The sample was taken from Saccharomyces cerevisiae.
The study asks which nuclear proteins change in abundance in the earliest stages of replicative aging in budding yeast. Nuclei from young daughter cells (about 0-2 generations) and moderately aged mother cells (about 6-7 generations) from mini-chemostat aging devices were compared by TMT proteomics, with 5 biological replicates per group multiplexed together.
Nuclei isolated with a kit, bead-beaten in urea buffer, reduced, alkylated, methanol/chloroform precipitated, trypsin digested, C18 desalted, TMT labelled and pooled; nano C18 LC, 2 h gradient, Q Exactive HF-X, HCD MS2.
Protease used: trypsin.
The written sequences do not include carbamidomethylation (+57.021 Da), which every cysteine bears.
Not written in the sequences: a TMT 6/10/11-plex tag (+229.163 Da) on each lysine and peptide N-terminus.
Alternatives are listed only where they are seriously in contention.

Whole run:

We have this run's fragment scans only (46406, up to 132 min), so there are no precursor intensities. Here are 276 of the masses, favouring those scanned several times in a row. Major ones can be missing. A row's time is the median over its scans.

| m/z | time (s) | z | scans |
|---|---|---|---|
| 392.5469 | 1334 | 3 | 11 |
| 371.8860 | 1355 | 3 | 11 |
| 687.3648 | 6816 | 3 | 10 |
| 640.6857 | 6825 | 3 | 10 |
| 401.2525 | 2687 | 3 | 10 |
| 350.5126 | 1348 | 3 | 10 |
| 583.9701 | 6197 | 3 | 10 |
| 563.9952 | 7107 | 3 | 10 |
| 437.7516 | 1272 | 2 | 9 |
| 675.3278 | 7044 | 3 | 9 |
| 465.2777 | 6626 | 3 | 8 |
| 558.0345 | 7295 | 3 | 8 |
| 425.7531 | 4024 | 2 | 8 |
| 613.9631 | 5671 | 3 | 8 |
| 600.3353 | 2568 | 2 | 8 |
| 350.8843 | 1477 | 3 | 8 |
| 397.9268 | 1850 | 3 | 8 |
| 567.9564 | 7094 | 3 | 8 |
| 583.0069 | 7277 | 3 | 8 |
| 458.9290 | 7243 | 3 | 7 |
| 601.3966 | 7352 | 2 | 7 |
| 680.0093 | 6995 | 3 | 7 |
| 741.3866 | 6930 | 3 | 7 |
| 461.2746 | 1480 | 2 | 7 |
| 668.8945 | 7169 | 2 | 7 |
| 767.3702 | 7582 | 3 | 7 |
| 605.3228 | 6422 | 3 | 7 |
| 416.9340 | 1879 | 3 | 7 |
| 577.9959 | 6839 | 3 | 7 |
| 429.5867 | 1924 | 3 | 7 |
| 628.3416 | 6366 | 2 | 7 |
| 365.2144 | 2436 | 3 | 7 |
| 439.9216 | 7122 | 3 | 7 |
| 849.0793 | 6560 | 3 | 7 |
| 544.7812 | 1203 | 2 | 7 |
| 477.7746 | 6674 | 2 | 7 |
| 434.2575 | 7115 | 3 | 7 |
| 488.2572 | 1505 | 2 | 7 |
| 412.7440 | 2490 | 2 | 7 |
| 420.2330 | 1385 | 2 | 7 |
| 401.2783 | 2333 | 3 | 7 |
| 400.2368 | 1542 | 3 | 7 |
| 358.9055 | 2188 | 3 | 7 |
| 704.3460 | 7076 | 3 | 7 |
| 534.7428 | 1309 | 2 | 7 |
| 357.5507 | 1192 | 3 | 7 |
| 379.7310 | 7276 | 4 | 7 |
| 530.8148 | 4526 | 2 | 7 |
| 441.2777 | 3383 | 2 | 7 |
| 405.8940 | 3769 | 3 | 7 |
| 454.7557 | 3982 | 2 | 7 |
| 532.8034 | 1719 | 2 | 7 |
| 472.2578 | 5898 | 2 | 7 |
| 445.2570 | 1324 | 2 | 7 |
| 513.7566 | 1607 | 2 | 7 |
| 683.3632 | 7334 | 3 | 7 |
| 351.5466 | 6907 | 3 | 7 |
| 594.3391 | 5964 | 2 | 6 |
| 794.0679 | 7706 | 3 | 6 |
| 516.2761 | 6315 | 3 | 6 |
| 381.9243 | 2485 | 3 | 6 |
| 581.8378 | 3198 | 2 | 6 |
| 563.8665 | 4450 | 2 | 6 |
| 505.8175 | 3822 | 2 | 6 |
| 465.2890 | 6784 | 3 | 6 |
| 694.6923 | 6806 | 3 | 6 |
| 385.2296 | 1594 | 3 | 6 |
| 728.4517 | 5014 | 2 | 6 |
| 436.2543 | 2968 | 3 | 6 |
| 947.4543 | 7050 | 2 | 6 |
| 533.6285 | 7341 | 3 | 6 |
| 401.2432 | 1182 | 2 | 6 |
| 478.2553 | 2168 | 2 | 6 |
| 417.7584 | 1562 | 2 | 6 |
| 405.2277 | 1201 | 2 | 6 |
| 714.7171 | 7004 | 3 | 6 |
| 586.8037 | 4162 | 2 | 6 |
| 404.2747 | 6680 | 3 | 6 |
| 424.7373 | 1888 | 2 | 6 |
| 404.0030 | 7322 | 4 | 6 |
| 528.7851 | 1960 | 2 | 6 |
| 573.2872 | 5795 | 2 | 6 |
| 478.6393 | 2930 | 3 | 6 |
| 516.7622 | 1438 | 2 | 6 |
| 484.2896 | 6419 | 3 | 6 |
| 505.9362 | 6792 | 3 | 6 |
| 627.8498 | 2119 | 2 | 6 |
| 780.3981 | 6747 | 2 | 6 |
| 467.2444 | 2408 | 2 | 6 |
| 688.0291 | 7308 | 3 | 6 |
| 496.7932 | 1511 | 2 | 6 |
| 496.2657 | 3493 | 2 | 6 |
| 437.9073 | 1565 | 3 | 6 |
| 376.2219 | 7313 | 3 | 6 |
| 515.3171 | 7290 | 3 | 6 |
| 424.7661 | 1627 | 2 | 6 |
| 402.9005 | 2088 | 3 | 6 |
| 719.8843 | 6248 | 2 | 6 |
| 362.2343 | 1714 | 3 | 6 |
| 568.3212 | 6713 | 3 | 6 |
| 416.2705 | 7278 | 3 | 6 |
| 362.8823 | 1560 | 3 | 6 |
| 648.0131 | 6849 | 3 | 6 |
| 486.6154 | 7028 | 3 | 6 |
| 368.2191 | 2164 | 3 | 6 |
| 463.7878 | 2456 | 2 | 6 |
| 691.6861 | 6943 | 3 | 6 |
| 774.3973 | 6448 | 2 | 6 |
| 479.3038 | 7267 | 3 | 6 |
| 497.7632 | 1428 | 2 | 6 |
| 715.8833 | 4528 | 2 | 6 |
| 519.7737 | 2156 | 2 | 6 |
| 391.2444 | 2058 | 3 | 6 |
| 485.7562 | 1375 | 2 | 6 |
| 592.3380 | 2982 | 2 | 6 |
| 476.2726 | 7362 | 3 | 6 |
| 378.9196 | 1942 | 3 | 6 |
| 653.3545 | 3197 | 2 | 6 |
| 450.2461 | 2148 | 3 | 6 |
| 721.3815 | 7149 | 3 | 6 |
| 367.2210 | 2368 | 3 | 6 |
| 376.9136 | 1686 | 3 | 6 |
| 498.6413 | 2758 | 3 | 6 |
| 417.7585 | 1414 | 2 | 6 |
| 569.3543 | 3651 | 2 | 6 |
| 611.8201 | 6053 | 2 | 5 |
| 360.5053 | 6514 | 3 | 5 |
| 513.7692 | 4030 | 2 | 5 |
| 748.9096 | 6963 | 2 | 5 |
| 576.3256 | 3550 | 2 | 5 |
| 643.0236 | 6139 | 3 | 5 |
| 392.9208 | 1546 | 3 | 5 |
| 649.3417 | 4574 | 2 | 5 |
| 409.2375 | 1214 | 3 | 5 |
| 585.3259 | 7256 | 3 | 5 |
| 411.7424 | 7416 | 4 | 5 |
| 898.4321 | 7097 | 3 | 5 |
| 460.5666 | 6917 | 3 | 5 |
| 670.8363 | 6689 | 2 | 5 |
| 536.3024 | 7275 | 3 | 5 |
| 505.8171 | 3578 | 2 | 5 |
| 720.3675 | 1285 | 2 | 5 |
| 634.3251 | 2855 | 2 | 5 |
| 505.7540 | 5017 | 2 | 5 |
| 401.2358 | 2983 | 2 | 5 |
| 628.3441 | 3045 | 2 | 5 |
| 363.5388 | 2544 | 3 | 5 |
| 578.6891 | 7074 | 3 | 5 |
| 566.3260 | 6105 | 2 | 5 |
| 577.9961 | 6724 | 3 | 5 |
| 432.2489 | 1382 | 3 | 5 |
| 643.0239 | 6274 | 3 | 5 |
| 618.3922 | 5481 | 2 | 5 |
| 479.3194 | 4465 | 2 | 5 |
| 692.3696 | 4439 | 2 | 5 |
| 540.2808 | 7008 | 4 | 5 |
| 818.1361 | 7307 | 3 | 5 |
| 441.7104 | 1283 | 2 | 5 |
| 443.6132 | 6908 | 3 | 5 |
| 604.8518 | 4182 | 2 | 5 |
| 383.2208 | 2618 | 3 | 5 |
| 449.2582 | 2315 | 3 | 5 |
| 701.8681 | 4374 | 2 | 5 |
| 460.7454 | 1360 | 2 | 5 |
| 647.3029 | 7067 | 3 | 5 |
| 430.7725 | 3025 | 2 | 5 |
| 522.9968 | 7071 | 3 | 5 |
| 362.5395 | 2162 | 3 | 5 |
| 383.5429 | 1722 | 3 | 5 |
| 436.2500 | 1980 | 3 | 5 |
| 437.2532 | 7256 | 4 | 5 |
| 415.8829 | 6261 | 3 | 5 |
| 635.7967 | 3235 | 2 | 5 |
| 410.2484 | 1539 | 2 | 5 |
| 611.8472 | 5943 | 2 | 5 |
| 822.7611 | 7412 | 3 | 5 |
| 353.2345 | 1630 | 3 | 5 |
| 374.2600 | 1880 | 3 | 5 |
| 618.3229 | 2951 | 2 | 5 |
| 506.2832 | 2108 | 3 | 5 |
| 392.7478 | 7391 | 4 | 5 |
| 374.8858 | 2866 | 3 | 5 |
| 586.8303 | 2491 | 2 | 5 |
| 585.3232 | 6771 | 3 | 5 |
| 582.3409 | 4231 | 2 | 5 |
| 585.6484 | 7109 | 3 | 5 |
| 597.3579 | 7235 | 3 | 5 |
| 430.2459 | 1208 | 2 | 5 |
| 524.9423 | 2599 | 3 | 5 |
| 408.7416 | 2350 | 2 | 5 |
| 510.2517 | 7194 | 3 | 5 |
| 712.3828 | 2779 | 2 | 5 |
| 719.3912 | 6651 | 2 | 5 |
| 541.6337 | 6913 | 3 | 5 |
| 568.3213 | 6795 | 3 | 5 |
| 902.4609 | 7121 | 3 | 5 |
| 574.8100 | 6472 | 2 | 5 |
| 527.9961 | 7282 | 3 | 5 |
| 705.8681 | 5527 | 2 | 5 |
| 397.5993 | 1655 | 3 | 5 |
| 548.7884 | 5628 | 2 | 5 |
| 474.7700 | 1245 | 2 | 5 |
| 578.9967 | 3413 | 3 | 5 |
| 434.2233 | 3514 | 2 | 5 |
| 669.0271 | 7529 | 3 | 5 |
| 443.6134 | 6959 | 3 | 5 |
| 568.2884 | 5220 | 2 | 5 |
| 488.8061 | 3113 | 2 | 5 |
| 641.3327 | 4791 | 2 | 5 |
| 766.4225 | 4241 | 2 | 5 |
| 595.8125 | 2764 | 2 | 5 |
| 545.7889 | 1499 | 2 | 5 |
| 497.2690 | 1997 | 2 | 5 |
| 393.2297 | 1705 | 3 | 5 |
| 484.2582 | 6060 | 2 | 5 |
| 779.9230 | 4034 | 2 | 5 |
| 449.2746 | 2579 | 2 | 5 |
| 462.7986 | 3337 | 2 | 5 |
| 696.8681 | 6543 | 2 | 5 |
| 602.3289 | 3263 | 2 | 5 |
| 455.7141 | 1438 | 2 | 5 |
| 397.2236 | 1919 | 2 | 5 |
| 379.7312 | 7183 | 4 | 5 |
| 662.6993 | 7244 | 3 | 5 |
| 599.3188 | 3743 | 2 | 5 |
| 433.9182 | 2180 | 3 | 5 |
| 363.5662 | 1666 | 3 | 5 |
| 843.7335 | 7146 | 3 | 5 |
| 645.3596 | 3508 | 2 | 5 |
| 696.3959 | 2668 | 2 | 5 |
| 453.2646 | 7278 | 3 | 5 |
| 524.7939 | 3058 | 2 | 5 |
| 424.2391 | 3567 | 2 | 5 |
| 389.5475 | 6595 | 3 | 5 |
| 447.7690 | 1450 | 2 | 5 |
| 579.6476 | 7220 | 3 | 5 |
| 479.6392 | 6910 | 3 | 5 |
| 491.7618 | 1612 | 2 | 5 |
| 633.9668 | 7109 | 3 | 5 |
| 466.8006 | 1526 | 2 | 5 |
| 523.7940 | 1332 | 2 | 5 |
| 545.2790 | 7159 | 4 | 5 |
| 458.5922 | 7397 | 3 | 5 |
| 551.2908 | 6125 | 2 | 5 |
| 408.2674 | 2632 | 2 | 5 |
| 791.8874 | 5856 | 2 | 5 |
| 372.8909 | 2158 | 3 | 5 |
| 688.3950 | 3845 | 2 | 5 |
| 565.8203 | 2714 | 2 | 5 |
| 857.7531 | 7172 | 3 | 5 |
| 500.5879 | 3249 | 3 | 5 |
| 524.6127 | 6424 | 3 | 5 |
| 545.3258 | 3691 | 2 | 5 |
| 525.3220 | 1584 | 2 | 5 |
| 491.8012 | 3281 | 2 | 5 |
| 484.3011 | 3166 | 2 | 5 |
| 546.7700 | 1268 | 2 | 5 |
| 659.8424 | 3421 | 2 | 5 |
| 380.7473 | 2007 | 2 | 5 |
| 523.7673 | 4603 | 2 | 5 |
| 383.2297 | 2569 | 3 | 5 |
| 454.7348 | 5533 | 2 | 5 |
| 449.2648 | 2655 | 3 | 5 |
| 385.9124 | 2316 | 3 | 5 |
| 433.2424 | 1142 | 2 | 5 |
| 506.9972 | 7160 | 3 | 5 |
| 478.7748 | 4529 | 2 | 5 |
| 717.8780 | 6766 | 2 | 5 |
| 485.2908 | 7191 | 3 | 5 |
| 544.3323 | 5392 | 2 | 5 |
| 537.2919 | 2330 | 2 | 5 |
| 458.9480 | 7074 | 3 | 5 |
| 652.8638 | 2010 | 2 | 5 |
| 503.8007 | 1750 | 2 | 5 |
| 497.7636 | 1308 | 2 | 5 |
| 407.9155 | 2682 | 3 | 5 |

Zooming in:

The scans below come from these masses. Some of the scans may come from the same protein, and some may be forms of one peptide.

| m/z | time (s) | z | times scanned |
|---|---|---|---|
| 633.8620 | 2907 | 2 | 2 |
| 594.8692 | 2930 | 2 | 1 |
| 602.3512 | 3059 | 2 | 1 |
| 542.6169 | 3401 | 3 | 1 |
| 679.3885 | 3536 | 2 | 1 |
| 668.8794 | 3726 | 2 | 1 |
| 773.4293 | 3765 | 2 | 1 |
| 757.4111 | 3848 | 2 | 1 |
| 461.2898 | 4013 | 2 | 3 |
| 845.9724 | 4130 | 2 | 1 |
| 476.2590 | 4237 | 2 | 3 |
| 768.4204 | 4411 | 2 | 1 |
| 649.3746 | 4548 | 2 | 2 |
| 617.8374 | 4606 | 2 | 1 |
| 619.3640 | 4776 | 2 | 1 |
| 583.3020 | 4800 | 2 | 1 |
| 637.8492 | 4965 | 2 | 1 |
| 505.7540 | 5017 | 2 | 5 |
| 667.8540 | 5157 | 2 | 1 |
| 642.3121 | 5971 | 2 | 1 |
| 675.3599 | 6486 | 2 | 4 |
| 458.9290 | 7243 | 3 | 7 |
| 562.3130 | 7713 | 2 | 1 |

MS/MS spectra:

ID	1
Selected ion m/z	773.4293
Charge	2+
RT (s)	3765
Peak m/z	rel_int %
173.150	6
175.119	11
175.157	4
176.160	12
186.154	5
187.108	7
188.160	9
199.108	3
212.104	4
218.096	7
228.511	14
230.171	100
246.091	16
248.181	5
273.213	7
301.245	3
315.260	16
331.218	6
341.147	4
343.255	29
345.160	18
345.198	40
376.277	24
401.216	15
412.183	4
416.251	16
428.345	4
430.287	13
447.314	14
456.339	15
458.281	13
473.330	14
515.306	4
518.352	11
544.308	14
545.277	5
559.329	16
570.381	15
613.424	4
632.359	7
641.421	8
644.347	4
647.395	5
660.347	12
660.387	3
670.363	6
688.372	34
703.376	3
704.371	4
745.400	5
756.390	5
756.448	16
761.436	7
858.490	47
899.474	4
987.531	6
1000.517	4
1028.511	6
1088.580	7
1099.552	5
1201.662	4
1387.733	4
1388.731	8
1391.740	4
Sequence: DITEPNEAAK (0.99)
Peak identities: 376.277 y1, 447.314 y2, 518.352 y3, 647.395 y4, 761.436 y5, 858.490 y6, 987.531 y7, 1088.580 y8, 1201.662 y9, 345.198 b1, 458.281 b2, 559.329 b3, 688.372 b4, 899.474 b6, 1028.511 b7, 1099.552 b8, 670.363 b4-18, 430.287 a2, 1000.517 a7, 341.147 internal-EPN, 412.183 internal-PNEA, 230.171 intact tag

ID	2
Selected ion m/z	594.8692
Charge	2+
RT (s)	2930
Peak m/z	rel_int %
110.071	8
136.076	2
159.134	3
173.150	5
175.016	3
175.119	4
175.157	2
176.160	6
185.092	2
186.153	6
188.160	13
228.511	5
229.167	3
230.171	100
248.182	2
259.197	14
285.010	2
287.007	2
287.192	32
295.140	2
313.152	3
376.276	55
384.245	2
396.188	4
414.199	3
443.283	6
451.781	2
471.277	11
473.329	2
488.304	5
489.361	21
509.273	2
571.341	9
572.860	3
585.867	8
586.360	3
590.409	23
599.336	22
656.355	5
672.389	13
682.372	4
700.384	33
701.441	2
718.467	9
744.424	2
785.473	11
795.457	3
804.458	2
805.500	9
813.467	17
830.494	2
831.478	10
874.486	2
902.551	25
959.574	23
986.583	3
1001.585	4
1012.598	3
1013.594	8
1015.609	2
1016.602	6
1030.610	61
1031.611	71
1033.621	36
Sequence: GPSQTIK (0.99)
Peak identities: 376.276 y1, 489.361 y2, 590.409 y3, 718.467 y4, 805.500 y5, 902.551 y6, 451.781 y6(2+), 287.192 b1, 384.245 b2, 471.277 b3, 599.336 b4, 700.384 b5, 813.467 b6, 701.441 y4-17, 682.372 b5-18, 795.457 b6-18, 259.197 a1, 443.283 a3, 571.341 a4, 672.389 a5, 785.473 a6, 585.867 precursor-18(2+), 586.360 precursor-17(2+), 295.140 internal-PSQ-18, 313.152 internal-PSQ, 414.199 internal-PSQT, 230.171 intact tag

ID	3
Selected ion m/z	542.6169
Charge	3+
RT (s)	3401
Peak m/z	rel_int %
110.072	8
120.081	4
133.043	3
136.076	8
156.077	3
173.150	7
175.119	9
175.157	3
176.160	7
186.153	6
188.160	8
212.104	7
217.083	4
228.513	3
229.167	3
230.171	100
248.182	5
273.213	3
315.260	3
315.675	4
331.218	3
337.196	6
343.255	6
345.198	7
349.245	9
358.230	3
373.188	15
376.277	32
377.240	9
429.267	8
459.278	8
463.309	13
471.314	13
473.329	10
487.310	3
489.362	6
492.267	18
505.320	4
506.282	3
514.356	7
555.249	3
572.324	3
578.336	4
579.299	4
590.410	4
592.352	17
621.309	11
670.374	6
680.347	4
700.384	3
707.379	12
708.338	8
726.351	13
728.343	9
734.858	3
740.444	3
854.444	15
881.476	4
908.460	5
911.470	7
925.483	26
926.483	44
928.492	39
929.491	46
Sequence: ERDDMCTLK (0.90)
Peak identities: 376.277 y1, 489.362 y2, 590.410 y3, 881.476 y5, 315.675 b3(2+), 373.188 b4(2+), 728.343 b4-17, 331.218 a1, 133.043 imm. C(cam), 230.171 intact tag

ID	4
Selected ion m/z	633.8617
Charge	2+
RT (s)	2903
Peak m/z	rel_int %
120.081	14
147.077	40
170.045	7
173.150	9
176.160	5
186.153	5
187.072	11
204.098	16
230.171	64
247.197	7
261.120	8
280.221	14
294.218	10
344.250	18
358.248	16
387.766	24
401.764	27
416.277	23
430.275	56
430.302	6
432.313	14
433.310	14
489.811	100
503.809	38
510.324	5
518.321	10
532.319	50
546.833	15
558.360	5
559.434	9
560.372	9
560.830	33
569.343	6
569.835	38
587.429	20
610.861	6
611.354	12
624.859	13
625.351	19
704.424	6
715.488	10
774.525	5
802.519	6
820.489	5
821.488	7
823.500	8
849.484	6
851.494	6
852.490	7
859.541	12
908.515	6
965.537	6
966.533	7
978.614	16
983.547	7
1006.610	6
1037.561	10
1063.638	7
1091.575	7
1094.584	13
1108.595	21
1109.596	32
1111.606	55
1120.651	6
Sequence: KQSGFGGQ (0.99)
Peak identities: 147.077 y1, 204.098 y2, 261.120 y3, 587.429 b1, 715.488 b2, 802.519 b3, 859.541 b4, 430.275 b4(2+), 1006.610 b5, 503.809 b5(2+), 1063.638 b6, 532.319 b6(2+), 1120.651 b7, 560.830 b7(2+), 187.072 y2-17, 559.434 a1, 774.525 a3, 978.614 a5, 624.859 precursor-18(2+), 625.351 precursor-17(2+), 120.081 imm. F, 230.171 intact tag

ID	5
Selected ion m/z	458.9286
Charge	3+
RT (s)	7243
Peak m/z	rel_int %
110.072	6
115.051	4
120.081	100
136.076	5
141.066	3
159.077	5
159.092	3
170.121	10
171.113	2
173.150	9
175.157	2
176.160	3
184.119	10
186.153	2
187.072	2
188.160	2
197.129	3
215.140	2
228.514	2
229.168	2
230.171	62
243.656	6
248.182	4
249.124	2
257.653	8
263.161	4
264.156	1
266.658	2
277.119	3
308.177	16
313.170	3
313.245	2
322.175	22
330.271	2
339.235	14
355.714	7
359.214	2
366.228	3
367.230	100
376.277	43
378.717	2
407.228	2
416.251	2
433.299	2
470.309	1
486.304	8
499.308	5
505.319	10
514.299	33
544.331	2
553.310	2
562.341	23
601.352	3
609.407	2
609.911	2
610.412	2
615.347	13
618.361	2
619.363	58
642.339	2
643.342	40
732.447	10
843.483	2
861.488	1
Sequence: HFELGGEK (0.99)
Peak identities: 376.277 y1, 505.319 y2, 562.341 y3, 619.363 y4, 732.447 y5, 861.488 y6, 367.230 b1, 184.119 b1(2+), 514.299 b2, 257.653 b2(2+), 643.342 b3, 322.175 b3(2+), 378.717 b4(2+), 407.228 b5(2+), 544.331 y3-18, 601.352 y4-18, 843.483 y6-18, 313.170 b3-18(2+), 339.235 a1, 486.304 a2, 615.347 a3, 115.051 internal-GG, 159.077 internal-GE-28, 171.113 internal-LG, 187.072 internal-GE, 249.124 internal-FE-28, 277.119 internal-FE, 110.072 imm. H, 120.081 imm. F, 230.171 intact tag

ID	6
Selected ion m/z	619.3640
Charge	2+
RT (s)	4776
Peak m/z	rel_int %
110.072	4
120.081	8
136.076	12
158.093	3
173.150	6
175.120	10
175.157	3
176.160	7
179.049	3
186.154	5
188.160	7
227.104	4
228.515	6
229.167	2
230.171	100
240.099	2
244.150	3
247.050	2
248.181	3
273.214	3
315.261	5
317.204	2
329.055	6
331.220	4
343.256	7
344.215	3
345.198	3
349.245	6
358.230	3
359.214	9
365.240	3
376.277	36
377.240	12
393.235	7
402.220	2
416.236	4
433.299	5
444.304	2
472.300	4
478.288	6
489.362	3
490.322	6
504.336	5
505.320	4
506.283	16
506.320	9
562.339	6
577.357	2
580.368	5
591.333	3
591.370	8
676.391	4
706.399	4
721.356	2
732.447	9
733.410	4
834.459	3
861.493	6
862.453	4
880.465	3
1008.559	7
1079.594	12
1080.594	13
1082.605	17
Against scan 5, this peptide measures about 137.05 Da lighter. The peaks in common include scan 5's y1, y2, y3, y5 and y6. Moved by the same mass: that scan's b2 to 377.240 (b1 here), b3 to 506.283 (b2 here).
Sequence: FELGGEK (0.95)
Peak identities: 376.277 y1, 505.320 y2, 562.339 y3, 732.447 y5, 861.493 y6, 377.240 b1, 506.283 b2, 676.391 b4, 733.410 b5, 862.453 b6, 349.245 a1, 478.288 a2, 591.370 a3, 834.459 a6, 120.081 imm. F, 230.171 intact tag

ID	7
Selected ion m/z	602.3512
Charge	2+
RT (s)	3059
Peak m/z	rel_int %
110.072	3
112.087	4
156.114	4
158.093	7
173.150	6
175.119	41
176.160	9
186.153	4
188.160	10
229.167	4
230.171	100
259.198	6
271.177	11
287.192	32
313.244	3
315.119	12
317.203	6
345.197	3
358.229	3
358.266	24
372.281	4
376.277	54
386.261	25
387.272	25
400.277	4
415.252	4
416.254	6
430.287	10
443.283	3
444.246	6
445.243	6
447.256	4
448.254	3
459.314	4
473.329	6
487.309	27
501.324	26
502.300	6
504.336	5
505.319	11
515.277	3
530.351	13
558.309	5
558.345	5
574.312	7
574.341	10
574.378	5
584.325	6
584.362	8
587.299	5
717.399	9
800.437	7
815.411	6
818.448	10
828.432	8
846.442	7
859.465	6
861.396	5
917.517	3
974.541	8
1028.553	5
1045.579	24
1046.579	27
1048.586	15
Sequence: GVTDPEK (0.95)
Peak identities: 376.277 y1, 505.319 y2, 717.399 y4, 818.448 y5, 917.517 y6, 287.192 b1, 386.261 b2, 487.309 b3, 828.432 b6, 584.362 y3-18, 800.437 y5-18, 584.325 b4-18, 259.198 a1, 358.266 a2, 459.314 a3, 230.171 intact tag

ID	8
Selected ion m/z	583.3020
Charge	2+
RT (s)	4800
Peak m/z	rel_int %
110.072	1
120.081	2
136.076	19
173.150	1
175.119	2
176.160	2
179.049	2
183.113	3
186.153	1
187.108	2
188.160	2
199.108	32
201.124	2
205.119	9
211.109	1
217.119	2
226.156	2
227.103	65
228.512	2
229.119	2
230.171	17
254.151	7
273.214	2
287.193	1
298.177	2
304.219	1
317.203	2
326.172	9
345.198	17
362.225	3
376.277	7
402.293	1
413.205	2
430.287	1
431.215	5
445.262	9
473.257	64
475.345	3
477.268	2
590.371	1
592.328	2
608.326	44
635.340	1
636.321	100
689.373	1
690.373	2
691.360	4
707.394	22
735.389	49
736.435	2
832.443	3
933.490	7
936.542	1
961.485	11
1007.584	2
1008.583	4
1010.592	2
Sequence: DQYVPEVS (0.98)
Peak identities: 205.119 y2, 431.215 y4, 345.198 b1, 473.257 b2, 636.321 b3, 735.389 b4, 832.443 b5, 961.485 b6, 187.108 y2-18, 413.205 y4-18, 317.203 a1, 445.262 a2, 608.326 a3, 707.394 a4, 933.490 a6, 199.108 internal-PE-28, 201.124 internal-EV-28, 211.109 internal-EV-18, 227.103 internal-PE, 229.119 internal-EV, 326.172 internal-VPE, 136.076 imm. Y, 230.171 intact tag

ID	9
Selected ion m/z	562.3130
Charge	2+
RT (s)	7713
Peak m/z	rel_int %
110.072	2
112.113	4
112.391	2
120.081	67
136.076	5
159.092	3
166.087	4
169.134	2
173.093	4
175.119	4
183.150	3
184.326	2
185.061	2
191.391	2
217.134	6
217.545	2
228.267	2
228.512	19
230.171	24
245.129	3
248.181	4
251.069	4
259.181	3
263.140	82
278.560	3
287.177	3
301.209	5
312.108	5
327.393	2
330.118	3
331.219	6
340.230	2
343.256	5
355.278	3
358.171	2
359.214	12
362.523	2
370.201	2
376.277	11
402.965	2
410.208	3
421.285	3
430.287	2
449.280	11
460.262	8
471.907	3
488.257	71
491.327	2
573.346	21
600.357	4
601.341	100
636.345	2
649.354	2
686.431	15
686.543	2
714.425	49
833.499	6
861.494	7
Sequence: EELLFPF (0.98)
Peak identities: 166.087 y1, 263.140 y2, 410.208 y3, 359.214 b1, 488.257 b2, 601.341 b3, 714.425 b4, 861.494 b5, 245.129 y2-18, 331.219 a1, 460.262 a2, 573.346 a3, 686.431 a4, 833.499 a5, 120.081 imm. F, 230.171 intact tag

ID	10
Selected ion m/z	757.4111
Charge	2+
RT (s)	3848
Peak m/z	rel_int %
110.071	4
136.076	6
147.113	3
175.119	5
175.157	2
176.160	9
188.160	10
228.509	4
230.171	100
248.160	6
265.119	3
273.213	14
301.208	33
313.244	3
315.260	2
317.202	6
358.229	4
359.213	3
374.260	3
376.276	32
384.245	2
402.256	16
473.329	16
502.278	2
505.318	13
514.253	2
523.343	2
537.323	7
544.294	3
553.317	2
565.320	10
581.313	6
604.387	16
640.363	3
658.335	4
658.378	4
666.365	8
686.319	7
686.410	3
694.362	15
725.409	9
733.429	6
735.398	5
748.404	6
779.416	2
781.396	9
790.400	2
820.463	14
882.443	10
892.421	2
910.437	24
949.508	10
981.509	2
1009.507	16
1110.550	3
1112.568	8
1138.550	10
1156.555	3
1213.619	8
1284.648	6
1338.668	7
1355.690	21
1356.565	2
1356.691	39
Sequence: ATYESEVEK (0.99)
Peak identities: 376.276 y1, 505.318 y2, 604.387 y3, 733.429 y4, 820.463 y5, 949.508 y6, 1112.568 y7, 1213.619 y8, 301.208 b1, 402.256 b2, 565.320 b3, 694.362 b4, 781.396 b5, 910.437 b6, 1009.507 b7, 1138.550 b8, 384.245 b2-18, 892.421 b6-18, 273.213 a1, 374.260 a2, 537.323 a3, 666.365 a4, 882.443 a6, 981.509 a7, 1110.550 a8, 748.404 precursor-18(2+), 265.119 internal-TY, 136.076 imm. Y, 230.171 intact tag

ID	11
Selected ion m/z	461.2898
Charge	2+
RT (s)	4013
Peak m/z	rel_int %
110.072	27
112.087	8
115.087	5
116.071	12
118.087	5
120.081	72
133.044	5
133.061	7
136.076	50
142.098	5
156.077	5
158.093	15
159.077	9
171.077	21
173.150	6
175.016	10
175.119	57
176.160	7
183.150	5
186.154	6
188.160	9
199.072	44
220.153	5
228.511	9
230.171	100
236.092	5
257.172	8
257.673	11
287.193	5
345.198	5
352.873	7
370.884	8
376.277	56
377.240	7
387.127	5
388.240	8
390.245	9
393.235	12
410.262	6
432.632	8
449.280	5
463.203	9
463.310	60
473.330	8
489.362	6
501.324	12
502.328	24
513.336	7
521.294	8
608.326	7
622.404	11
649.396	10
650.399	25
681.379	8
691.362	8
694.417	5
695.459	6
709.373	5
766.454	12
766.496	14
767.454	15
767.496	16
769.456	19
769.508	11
Sequence: none found

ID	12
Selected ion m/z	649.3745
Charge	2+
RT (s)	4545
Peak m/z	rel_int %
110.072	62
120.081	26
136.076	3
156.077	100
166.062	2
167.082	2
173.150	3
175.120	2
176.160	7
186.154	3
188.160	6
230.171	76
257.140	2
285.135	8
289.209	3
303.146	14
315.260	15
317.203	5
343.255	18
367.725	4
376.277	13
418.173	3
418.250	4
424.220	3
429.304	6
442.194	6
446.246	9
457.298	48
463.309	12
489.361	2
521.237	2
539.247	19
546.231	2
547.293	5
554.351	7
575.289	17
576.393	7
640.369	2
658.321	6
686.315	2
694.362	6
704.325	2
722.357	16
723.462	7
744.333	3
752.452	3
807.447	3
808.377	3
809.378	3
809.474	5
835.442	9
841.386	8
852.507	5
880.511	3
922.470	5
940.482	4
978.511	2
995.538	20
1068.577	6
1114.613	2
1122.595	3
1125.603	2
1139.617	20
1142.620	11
Sequence: SEEFLSK (0.99)
Peak identities: 376.277 y1, 463.309 y2, 576.393 y3, 723.462 y4, 852.507 y5, 317.203 b1, 446.246 b2, 575.289 b3, 722.357 b4, 835.442 b5, 922.470 b6, 289.209 a1, 418.250 a2, 547.293 a3, 694.362 a4, 807.447 a5, 640.369 precursor-18(2+), 120.081 imm. F, 230.171 intact tag

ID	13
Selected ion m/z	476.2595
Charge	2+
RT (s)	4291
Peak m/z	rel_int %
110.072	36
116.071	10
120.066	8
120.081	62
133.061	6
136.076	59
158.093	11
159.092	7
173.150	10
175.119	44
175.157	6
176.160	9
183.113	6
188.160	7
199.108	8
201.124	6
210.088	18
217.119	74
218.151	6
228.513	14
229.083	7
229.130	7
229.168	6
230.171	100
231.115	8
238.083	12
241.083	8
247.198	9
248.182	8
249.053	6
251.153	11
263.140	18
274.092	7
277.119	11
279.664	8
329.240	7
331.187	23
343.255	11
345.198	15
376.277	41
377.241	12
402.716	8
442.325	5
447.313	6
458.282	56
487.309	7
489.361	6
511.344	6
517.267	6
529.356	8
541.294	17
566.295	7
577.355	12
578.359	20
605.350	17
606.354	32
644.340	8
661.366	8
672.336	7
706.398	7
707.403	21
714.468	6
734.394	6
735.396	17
Sequence: unidentified

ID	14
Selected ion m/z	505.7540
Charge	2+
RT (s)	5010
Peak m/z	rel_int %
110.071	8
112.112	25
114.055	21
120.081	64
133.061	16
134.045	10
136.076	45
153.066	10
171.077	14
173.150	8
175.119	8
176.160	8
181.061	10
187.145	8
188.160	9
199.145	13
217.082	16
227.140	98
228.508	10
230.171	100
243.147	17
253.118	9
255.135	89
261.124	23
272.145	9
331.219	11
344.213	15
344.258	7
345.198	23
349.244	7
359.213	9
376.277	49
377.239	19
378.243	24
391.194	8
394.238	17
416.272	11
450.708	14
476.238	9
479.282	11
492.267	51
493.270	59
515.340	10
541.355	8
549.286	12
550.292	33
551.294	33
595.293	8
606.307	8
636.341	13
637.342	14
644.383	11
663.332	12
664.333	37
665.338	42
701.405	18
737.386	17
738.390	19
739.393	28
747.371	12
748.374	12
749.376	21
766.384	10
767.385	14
Sequence: unidentified

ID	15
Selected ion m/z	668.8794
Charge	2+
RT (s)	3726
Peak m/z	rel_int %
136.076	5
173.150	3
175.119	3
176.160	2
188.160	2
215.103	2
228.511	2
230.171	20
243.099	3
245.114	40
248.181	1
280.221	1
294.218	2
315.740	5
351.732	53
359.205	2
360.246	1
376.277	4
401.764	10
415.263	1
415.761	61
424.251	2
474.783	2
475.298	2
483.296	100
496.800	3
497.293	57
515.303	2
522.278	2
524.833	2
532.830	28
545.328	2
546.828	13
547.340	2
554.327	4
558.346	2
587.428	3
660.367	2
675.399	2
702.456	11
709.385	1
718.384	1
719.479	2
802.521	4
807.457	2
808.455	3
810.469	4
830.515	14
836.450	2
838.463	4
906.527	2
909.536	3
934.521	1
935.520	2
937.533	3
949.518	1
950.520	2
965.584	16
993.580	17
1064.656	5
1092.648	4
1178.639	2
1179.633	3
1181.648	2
Sequence: KDQYVPE (0.90)
Peak identities: 245.114 y2, 587.428 b1, 702.456 b2, 830.515 b3, 993.580 b4, 497.293 b4(2+), 1092.648 b5, 546.828 b5(2+), 802.521 a3, 965.584 a4, 1064.656 a5, 660.367 precursor-17(2+), 136.076 imm. Y, 230.171 intact tag

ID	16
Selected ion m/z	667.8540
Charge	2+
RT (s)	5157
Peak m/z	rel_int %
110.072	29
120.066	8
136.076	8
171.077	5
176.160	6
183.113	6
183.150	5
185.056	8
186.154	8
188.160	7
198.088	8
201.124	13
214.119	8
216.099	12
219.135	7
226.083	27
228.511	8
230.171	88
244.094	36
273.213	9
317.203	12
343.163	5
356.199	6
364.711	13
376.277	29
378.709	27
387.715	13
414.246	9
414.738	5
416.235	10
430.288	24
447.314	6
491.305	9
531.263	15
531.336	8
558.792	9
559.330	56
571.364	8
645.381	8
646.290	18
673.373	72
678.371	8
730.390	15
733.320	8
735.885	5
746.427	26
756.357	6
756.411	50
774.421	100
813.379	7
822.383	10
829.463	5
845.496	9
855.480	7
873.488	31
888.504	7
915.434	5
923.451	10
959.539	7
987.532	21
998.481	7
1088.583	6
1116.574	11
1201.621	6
Sequence: SLENTVNEVT (0.99)
Peak identities: 120.066 y1, 219.135 y2, 317.203 b1, 430.288 b2, 559.330 b3, 673.373 b4, 774.421 b5, 873.488 b6, 987.532 b7, 1116.574 b8, 201.124 y2-18, 756.411 b5-18, 855.480 b6-18, 531.336 a3, 645.381 a4, 746.427 a5, 845.496 a6, 959.539 a7, 1088.583 a8, 198.088 internal-NT-18, 214.119 internal-VN, 216.099 internal-NT, 226.083 internal-EN-18, 244.094 internal-EN, 343.163 internal-VNE, 230.171 intact tag

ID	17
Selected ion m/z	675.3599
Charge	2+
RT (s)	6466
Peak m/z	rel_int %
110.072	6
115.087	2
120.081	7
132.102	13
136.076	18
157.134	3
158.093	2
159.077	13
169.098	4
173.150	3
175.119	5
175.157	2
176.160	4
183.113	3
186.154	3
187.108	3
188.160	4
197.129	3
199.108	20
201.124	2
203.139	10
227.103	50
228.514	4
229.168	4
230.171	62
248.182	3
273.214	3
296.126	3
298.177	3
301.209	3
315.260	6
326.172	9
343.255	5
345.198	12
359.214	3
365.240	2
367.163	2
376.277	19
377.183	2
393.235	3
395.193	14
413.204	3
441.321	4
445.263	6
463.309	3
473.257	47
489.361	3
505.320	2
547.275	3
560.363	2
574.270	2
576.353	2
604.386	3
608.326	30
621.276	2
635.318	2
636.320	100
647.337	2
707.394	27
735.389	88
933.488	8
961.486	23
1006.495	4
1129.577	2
Against scan 8, this peptide measures about 184.12 Da heavier. Recurring here: scan 8's b1, b2, b3, b4 and b6.
Sequence: DQYVPEVSAL (0.99)
Peak identities: 132.102 y1, 203.139 y2, 345.198 b1, 473.257 b2, 636.320 b3, 735.389 b4, 961.486 b6, 1129.577 b8-18, 445.263 a2, 608.326 a3, 707.394 a4, 933.488 a6, 159.077 internal-SA, 169.098 internal-VS-18, 187.108 internal-VS, 197.129 internal-VP, 199.108 internal-PE-28, 227.103 internal-PE, 326.172 internal-VPE, 413.204 internal-PEVS, 136.076 imm. Y, 230.171 intact tag

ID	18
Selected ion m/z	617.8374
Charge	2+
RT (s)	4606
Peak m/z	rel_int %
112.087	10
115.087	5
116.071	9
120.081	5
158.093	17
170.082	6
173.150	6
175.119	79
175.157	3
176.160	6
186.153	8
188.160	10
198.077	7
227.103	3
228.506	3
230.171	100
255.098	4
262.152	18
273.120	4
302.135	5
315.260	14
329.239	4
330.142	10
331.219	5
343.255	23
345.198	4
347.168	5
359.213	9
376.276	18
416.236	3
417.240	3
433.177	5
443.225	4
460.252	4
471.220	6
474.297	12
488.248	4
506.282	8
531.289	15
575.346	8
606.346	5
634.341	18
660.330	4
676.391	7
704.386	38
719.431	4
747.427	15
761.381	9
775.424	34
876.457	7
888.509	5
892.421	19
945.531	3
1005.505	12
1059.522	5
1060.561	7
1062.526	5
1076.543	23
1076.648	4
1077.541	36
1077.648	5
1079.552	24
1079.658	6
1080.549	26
Sequence: LMTEAIGDR (0.99)
Peak identities: 175.119 y1, 347.168 y3, 460.252 y4, 531.289 y5, 660.330 y6, 761.381 y7, 892.421 y8, 343.255 b1, 474.297 b2, 575.346 b3, 704.386 b4, 775.424 b5, 888.509 b6, 945.531 b7, 1060.561 b8, 158.093 y1-17, 273.120 y2-17, 330.142 y3-17, 443.225 y4-17, 315.260 a1, 676.391 a4, 747.427 a5, 302.135 internal-TEA, 433.177 internal-MTEA, 112.087 imm. R-17, 230.171 intact tag

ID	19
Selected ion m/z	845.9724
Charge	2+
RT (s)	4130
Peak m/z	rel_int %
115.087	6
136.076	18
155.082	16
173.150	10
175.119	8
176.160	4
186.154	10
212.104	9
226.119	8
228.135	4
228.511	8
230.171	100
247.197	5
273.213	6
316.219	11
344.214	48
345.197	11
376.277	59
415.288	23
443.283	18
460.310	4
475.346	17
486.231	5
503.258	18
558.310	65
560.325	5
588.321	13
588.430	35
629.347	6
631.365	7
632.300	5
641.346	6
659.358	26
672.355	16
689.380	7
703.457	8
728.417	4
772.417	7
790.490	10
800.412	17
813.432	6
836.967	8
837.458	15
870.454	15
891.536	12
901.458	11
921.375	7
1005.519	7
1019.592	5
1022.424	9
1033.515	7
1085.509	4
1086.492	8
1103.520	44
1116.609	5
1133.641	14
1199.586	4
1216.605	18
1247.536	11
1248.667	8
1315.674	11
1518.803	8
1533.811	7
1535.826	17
Sequence: NVDNQTSDLVK (0.99)
Peak identities: 376.277 y1, 475.346 y2, 588.430 y3, 703.457 y4, 790.490 y5, 891.536 y6, 1019.592 y7, 1133.641 y8, 1248.667 y9, 344.214 b1, 443.283 b2, 558.310 b3, 672.355 b4, 800.412 b5, 901.458 b6, 1103.520 b8, 1216.605 b9, 1315.674 b10, 1116.609 y8-17, 1085.509 b8-18, 1086.492 b8-17, 1199.586 b9-17, 316.219 a1, 415.288 a2, 772.417 a5, 836.967 precursor-18(2+), 837.458 precursor-17(2+), 230.171 intact tag

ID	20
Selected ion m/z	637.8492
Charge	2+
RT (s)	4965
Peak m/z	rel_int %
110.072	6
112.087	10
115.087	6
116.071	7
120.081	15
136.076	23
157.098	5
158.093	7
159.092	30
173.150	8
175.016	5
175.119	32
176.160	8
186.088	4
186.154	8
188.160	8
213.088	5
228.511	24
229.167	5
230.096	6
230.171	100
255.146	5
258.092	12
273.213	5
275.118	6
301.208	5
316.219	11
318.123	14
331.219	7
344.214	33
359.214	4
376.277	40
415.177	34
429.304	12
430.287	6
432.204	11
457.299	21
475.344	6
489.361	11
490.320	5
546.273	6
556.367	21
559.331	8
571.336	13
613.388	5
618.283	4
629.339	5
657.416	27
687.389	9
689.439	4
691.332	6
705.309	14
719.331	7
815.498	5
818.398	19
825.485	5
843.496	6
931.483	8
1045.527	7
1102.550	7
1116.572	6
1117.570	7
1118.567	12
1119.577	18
Sequence: NIVTWPCR (0.95)
Peak identities: 175.119 y1, 432.204 y3, 618.283 y4, 719.331 y5, 818.398 y6, 931.483 y7, 344.214 b1, 457.299 b2, 556.367 b3, 657.416 b4, 843.496 b5, 158.093 y1-17, 318.123 y2-17, 415.177 y3-17, 825.485 b5-18, 316.219 a1, 429.304 a2, 815.498 a5, 629.339 precursor-17(2+), 112.087 imm. R-17, 159.092 imm. W, 230.171 intact tag

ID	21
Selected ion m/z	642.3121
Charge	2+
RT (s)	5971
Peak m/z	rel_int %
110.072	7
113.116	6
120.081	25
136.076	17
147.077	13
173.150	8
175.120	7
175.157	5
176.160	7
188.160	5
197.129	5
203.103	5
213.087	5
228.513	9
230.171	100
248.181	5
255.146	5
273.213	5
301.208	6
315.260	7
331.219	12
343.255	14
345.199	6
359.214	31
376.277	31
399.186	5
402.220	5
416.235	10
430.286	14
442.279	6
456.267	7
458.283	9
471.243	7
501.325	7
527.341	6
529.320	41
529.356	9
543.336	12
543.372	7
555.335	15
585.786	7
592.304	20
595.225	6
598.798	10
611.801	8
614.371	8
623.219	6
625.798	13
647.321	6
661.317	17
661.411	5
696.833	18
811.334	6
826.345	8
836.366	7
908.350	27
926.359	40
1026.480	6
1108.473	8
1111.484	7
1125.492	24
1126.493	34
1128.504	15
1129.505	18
Sequence: unknown

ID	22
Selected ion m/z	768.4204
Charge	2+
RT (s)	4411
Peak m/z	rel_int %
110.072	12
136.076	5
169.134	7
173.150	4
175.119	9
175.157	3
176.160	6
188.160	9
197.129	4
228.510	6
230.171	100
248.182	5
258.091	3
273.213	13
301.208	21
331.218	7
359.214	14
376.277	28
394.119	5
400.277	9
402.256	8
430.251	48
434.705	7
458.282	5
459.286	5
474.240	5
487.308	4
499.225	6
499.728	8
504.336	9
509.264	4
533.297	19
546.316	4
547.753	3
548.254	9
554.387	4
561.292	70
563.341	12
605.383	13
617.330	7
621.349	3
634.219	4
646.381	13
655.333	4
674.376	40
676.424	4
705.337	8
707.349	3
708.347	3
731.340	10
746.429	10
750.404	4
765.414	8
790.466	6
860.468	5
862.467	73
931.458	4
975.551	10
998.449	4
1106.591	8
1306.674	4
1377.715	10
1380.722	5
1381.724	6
Sequence: AEMLPCTQK (0.99)
Peak identities: 376.277 y1, 504.336 y2, 605.383 y3, 765.414 y4, 862.467 y5, 975.551 y6, 1106.591 y7, 301.208 b1, 430.251 b2, 561.292 b3, 674.376 b4, 931.458 b6, 487.308 y2-17, 273.213 a1, 402.256 a2, 533.297 a3, 646.381 a4, 258.091 internal-PC, 230.171 intact tag

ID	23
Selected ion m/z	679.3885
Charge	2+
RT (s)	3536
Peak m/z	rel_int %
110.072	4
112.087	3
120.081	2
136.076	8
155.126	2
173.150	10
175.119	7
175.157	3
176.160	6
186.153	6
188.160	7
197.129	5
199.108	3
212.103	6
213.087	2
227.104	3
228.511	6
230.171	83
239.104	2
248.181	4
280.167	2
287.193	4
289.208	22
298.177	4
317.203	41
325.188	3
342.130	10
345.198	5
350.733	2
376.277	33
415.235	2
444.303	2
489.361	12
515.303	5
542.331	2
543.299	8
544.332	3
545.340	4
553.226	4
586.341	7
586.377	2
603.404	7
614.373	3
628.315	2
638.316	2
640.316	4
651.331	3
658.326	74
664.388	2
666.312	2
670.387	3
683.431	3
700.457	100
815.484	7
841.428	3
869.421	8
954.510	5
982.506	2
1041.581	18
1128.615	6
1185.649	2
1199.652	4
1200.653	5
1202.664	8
Sequence: SPEDPNIK (0.99)
Peak identities: 376.277 y1, 489.361 y2, 603.404 y3, 700.457 y4, 350.733 y4(2+), 815.484 y5, 1041.581 y7, 317.203 b1, 543.299 b3, 658.326 b4, 869.421 b6, 982.506 b7, 586.377 y3-17, 683.431 y4-17, 640.316 b4-18, 289.208 a1, 515.303 a3, 841.428 a6, 954.510 a7, 670.387 precursor-18(2+), 199.108 internal-PE-28, 212.103 internal-PN, 213.087 internal-DP, 227.104 internal-PE, 325.188 internal-PNI, 342.130 internal-PED, 553.226 internal-PEDPN, 666.312 internal-PEDPNI, 230.171 intact tag

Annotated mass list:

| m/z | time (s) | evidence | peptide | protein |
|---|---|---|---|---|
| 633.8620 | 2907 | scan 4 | KQSGFGGQ | RPL42A |
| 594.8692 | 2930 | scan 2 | GPSQTIK | GUA1 |
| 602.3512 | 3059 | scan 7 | GVTDPEK | GUA1 |
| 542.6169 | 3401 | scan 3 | ERDDMCTLK | TIF35 |
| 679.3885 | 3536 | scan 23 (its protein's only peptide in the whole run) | SPEDPNIK | SSM4 (rests on one peptide) |
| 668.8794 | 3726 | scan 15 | KDQYVPE | RPS17B (or a close relative) |
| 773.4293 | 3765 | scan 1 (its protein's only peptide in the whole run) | DITEPNEAAK | PTC1 (rests on one peptide) |
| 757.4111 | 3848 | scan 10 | ATYESEVEK | GSY1 |
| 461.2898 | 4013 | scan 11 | unassigned | - |
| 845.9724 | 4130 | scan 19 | NVDNQTSDLVK | RPS17B (or a close relative) |
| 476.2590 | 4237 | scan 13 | unassigned | - |
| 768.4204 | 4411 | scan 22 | AEMLPCTQK | GUA1 |
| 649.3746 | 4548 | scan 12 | SEEFLSK | GUA1 |
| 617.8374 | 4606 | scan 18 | LMTEAIGDR | GUA1 |
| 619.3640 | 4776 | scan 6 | FELGGEK | RPL42A |
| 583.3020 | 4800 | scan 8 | DQYVPEVS | RPS17B (or a close relative) |
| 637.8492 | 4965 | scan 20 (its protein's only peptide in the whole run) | NIVTWPCR | ASI3 (rests on one peptide) |
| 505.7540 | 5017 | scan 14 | unassigned | - |
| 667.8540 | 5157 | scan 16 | SLENTVNEVT | GSY1 |
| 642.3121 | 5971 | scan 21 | unassigned | - |
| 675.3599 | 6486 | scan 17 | DQYVPEVSAL | RPS17B (or a close relative) |
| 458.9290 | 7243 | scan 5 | HFELGGEK | RPL42A |
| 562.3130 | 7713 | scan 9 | EELLFPF | TIF35 |

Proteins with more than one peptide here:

- Scans 2, 7, 12, 18 and 22: 5 peptides of GMP synthase [glutamine-hydrolyzing] (GUA1, P38625). These scans cover residues 38-46, 242-250, 287-293, 296-302 and 350-356 of its 525 residues.
- Scans 3 and 9: 2 peptides of Eukaryotic translation initiation factor 3 subunit G (TIF35, Q04067). These scans cover residues 186-194 and 209-215 of its 274 residues.
- Scans 4, 5 and 6: 3 peptides of Large ribosomal subunit protein eL42A (RPL42A, P0CX27). These scans cover residues 46-53 and 90-97 of its 106 residues.
- Scans 8, 15, 17 and 19: 4 peptides of Small ribosomal subunit protein eS17B (RPS17B, P14127). These scans cover residues 81-91 and 101-111 of its 136 residues. Each could also come from a close relative.
- Scans 10 and 16: 2 peptides of Glycogen [starch] synthase isoform 1 (GSY1, P23337). These scans cover residues 52-60 and 377-386 of its 708 residues.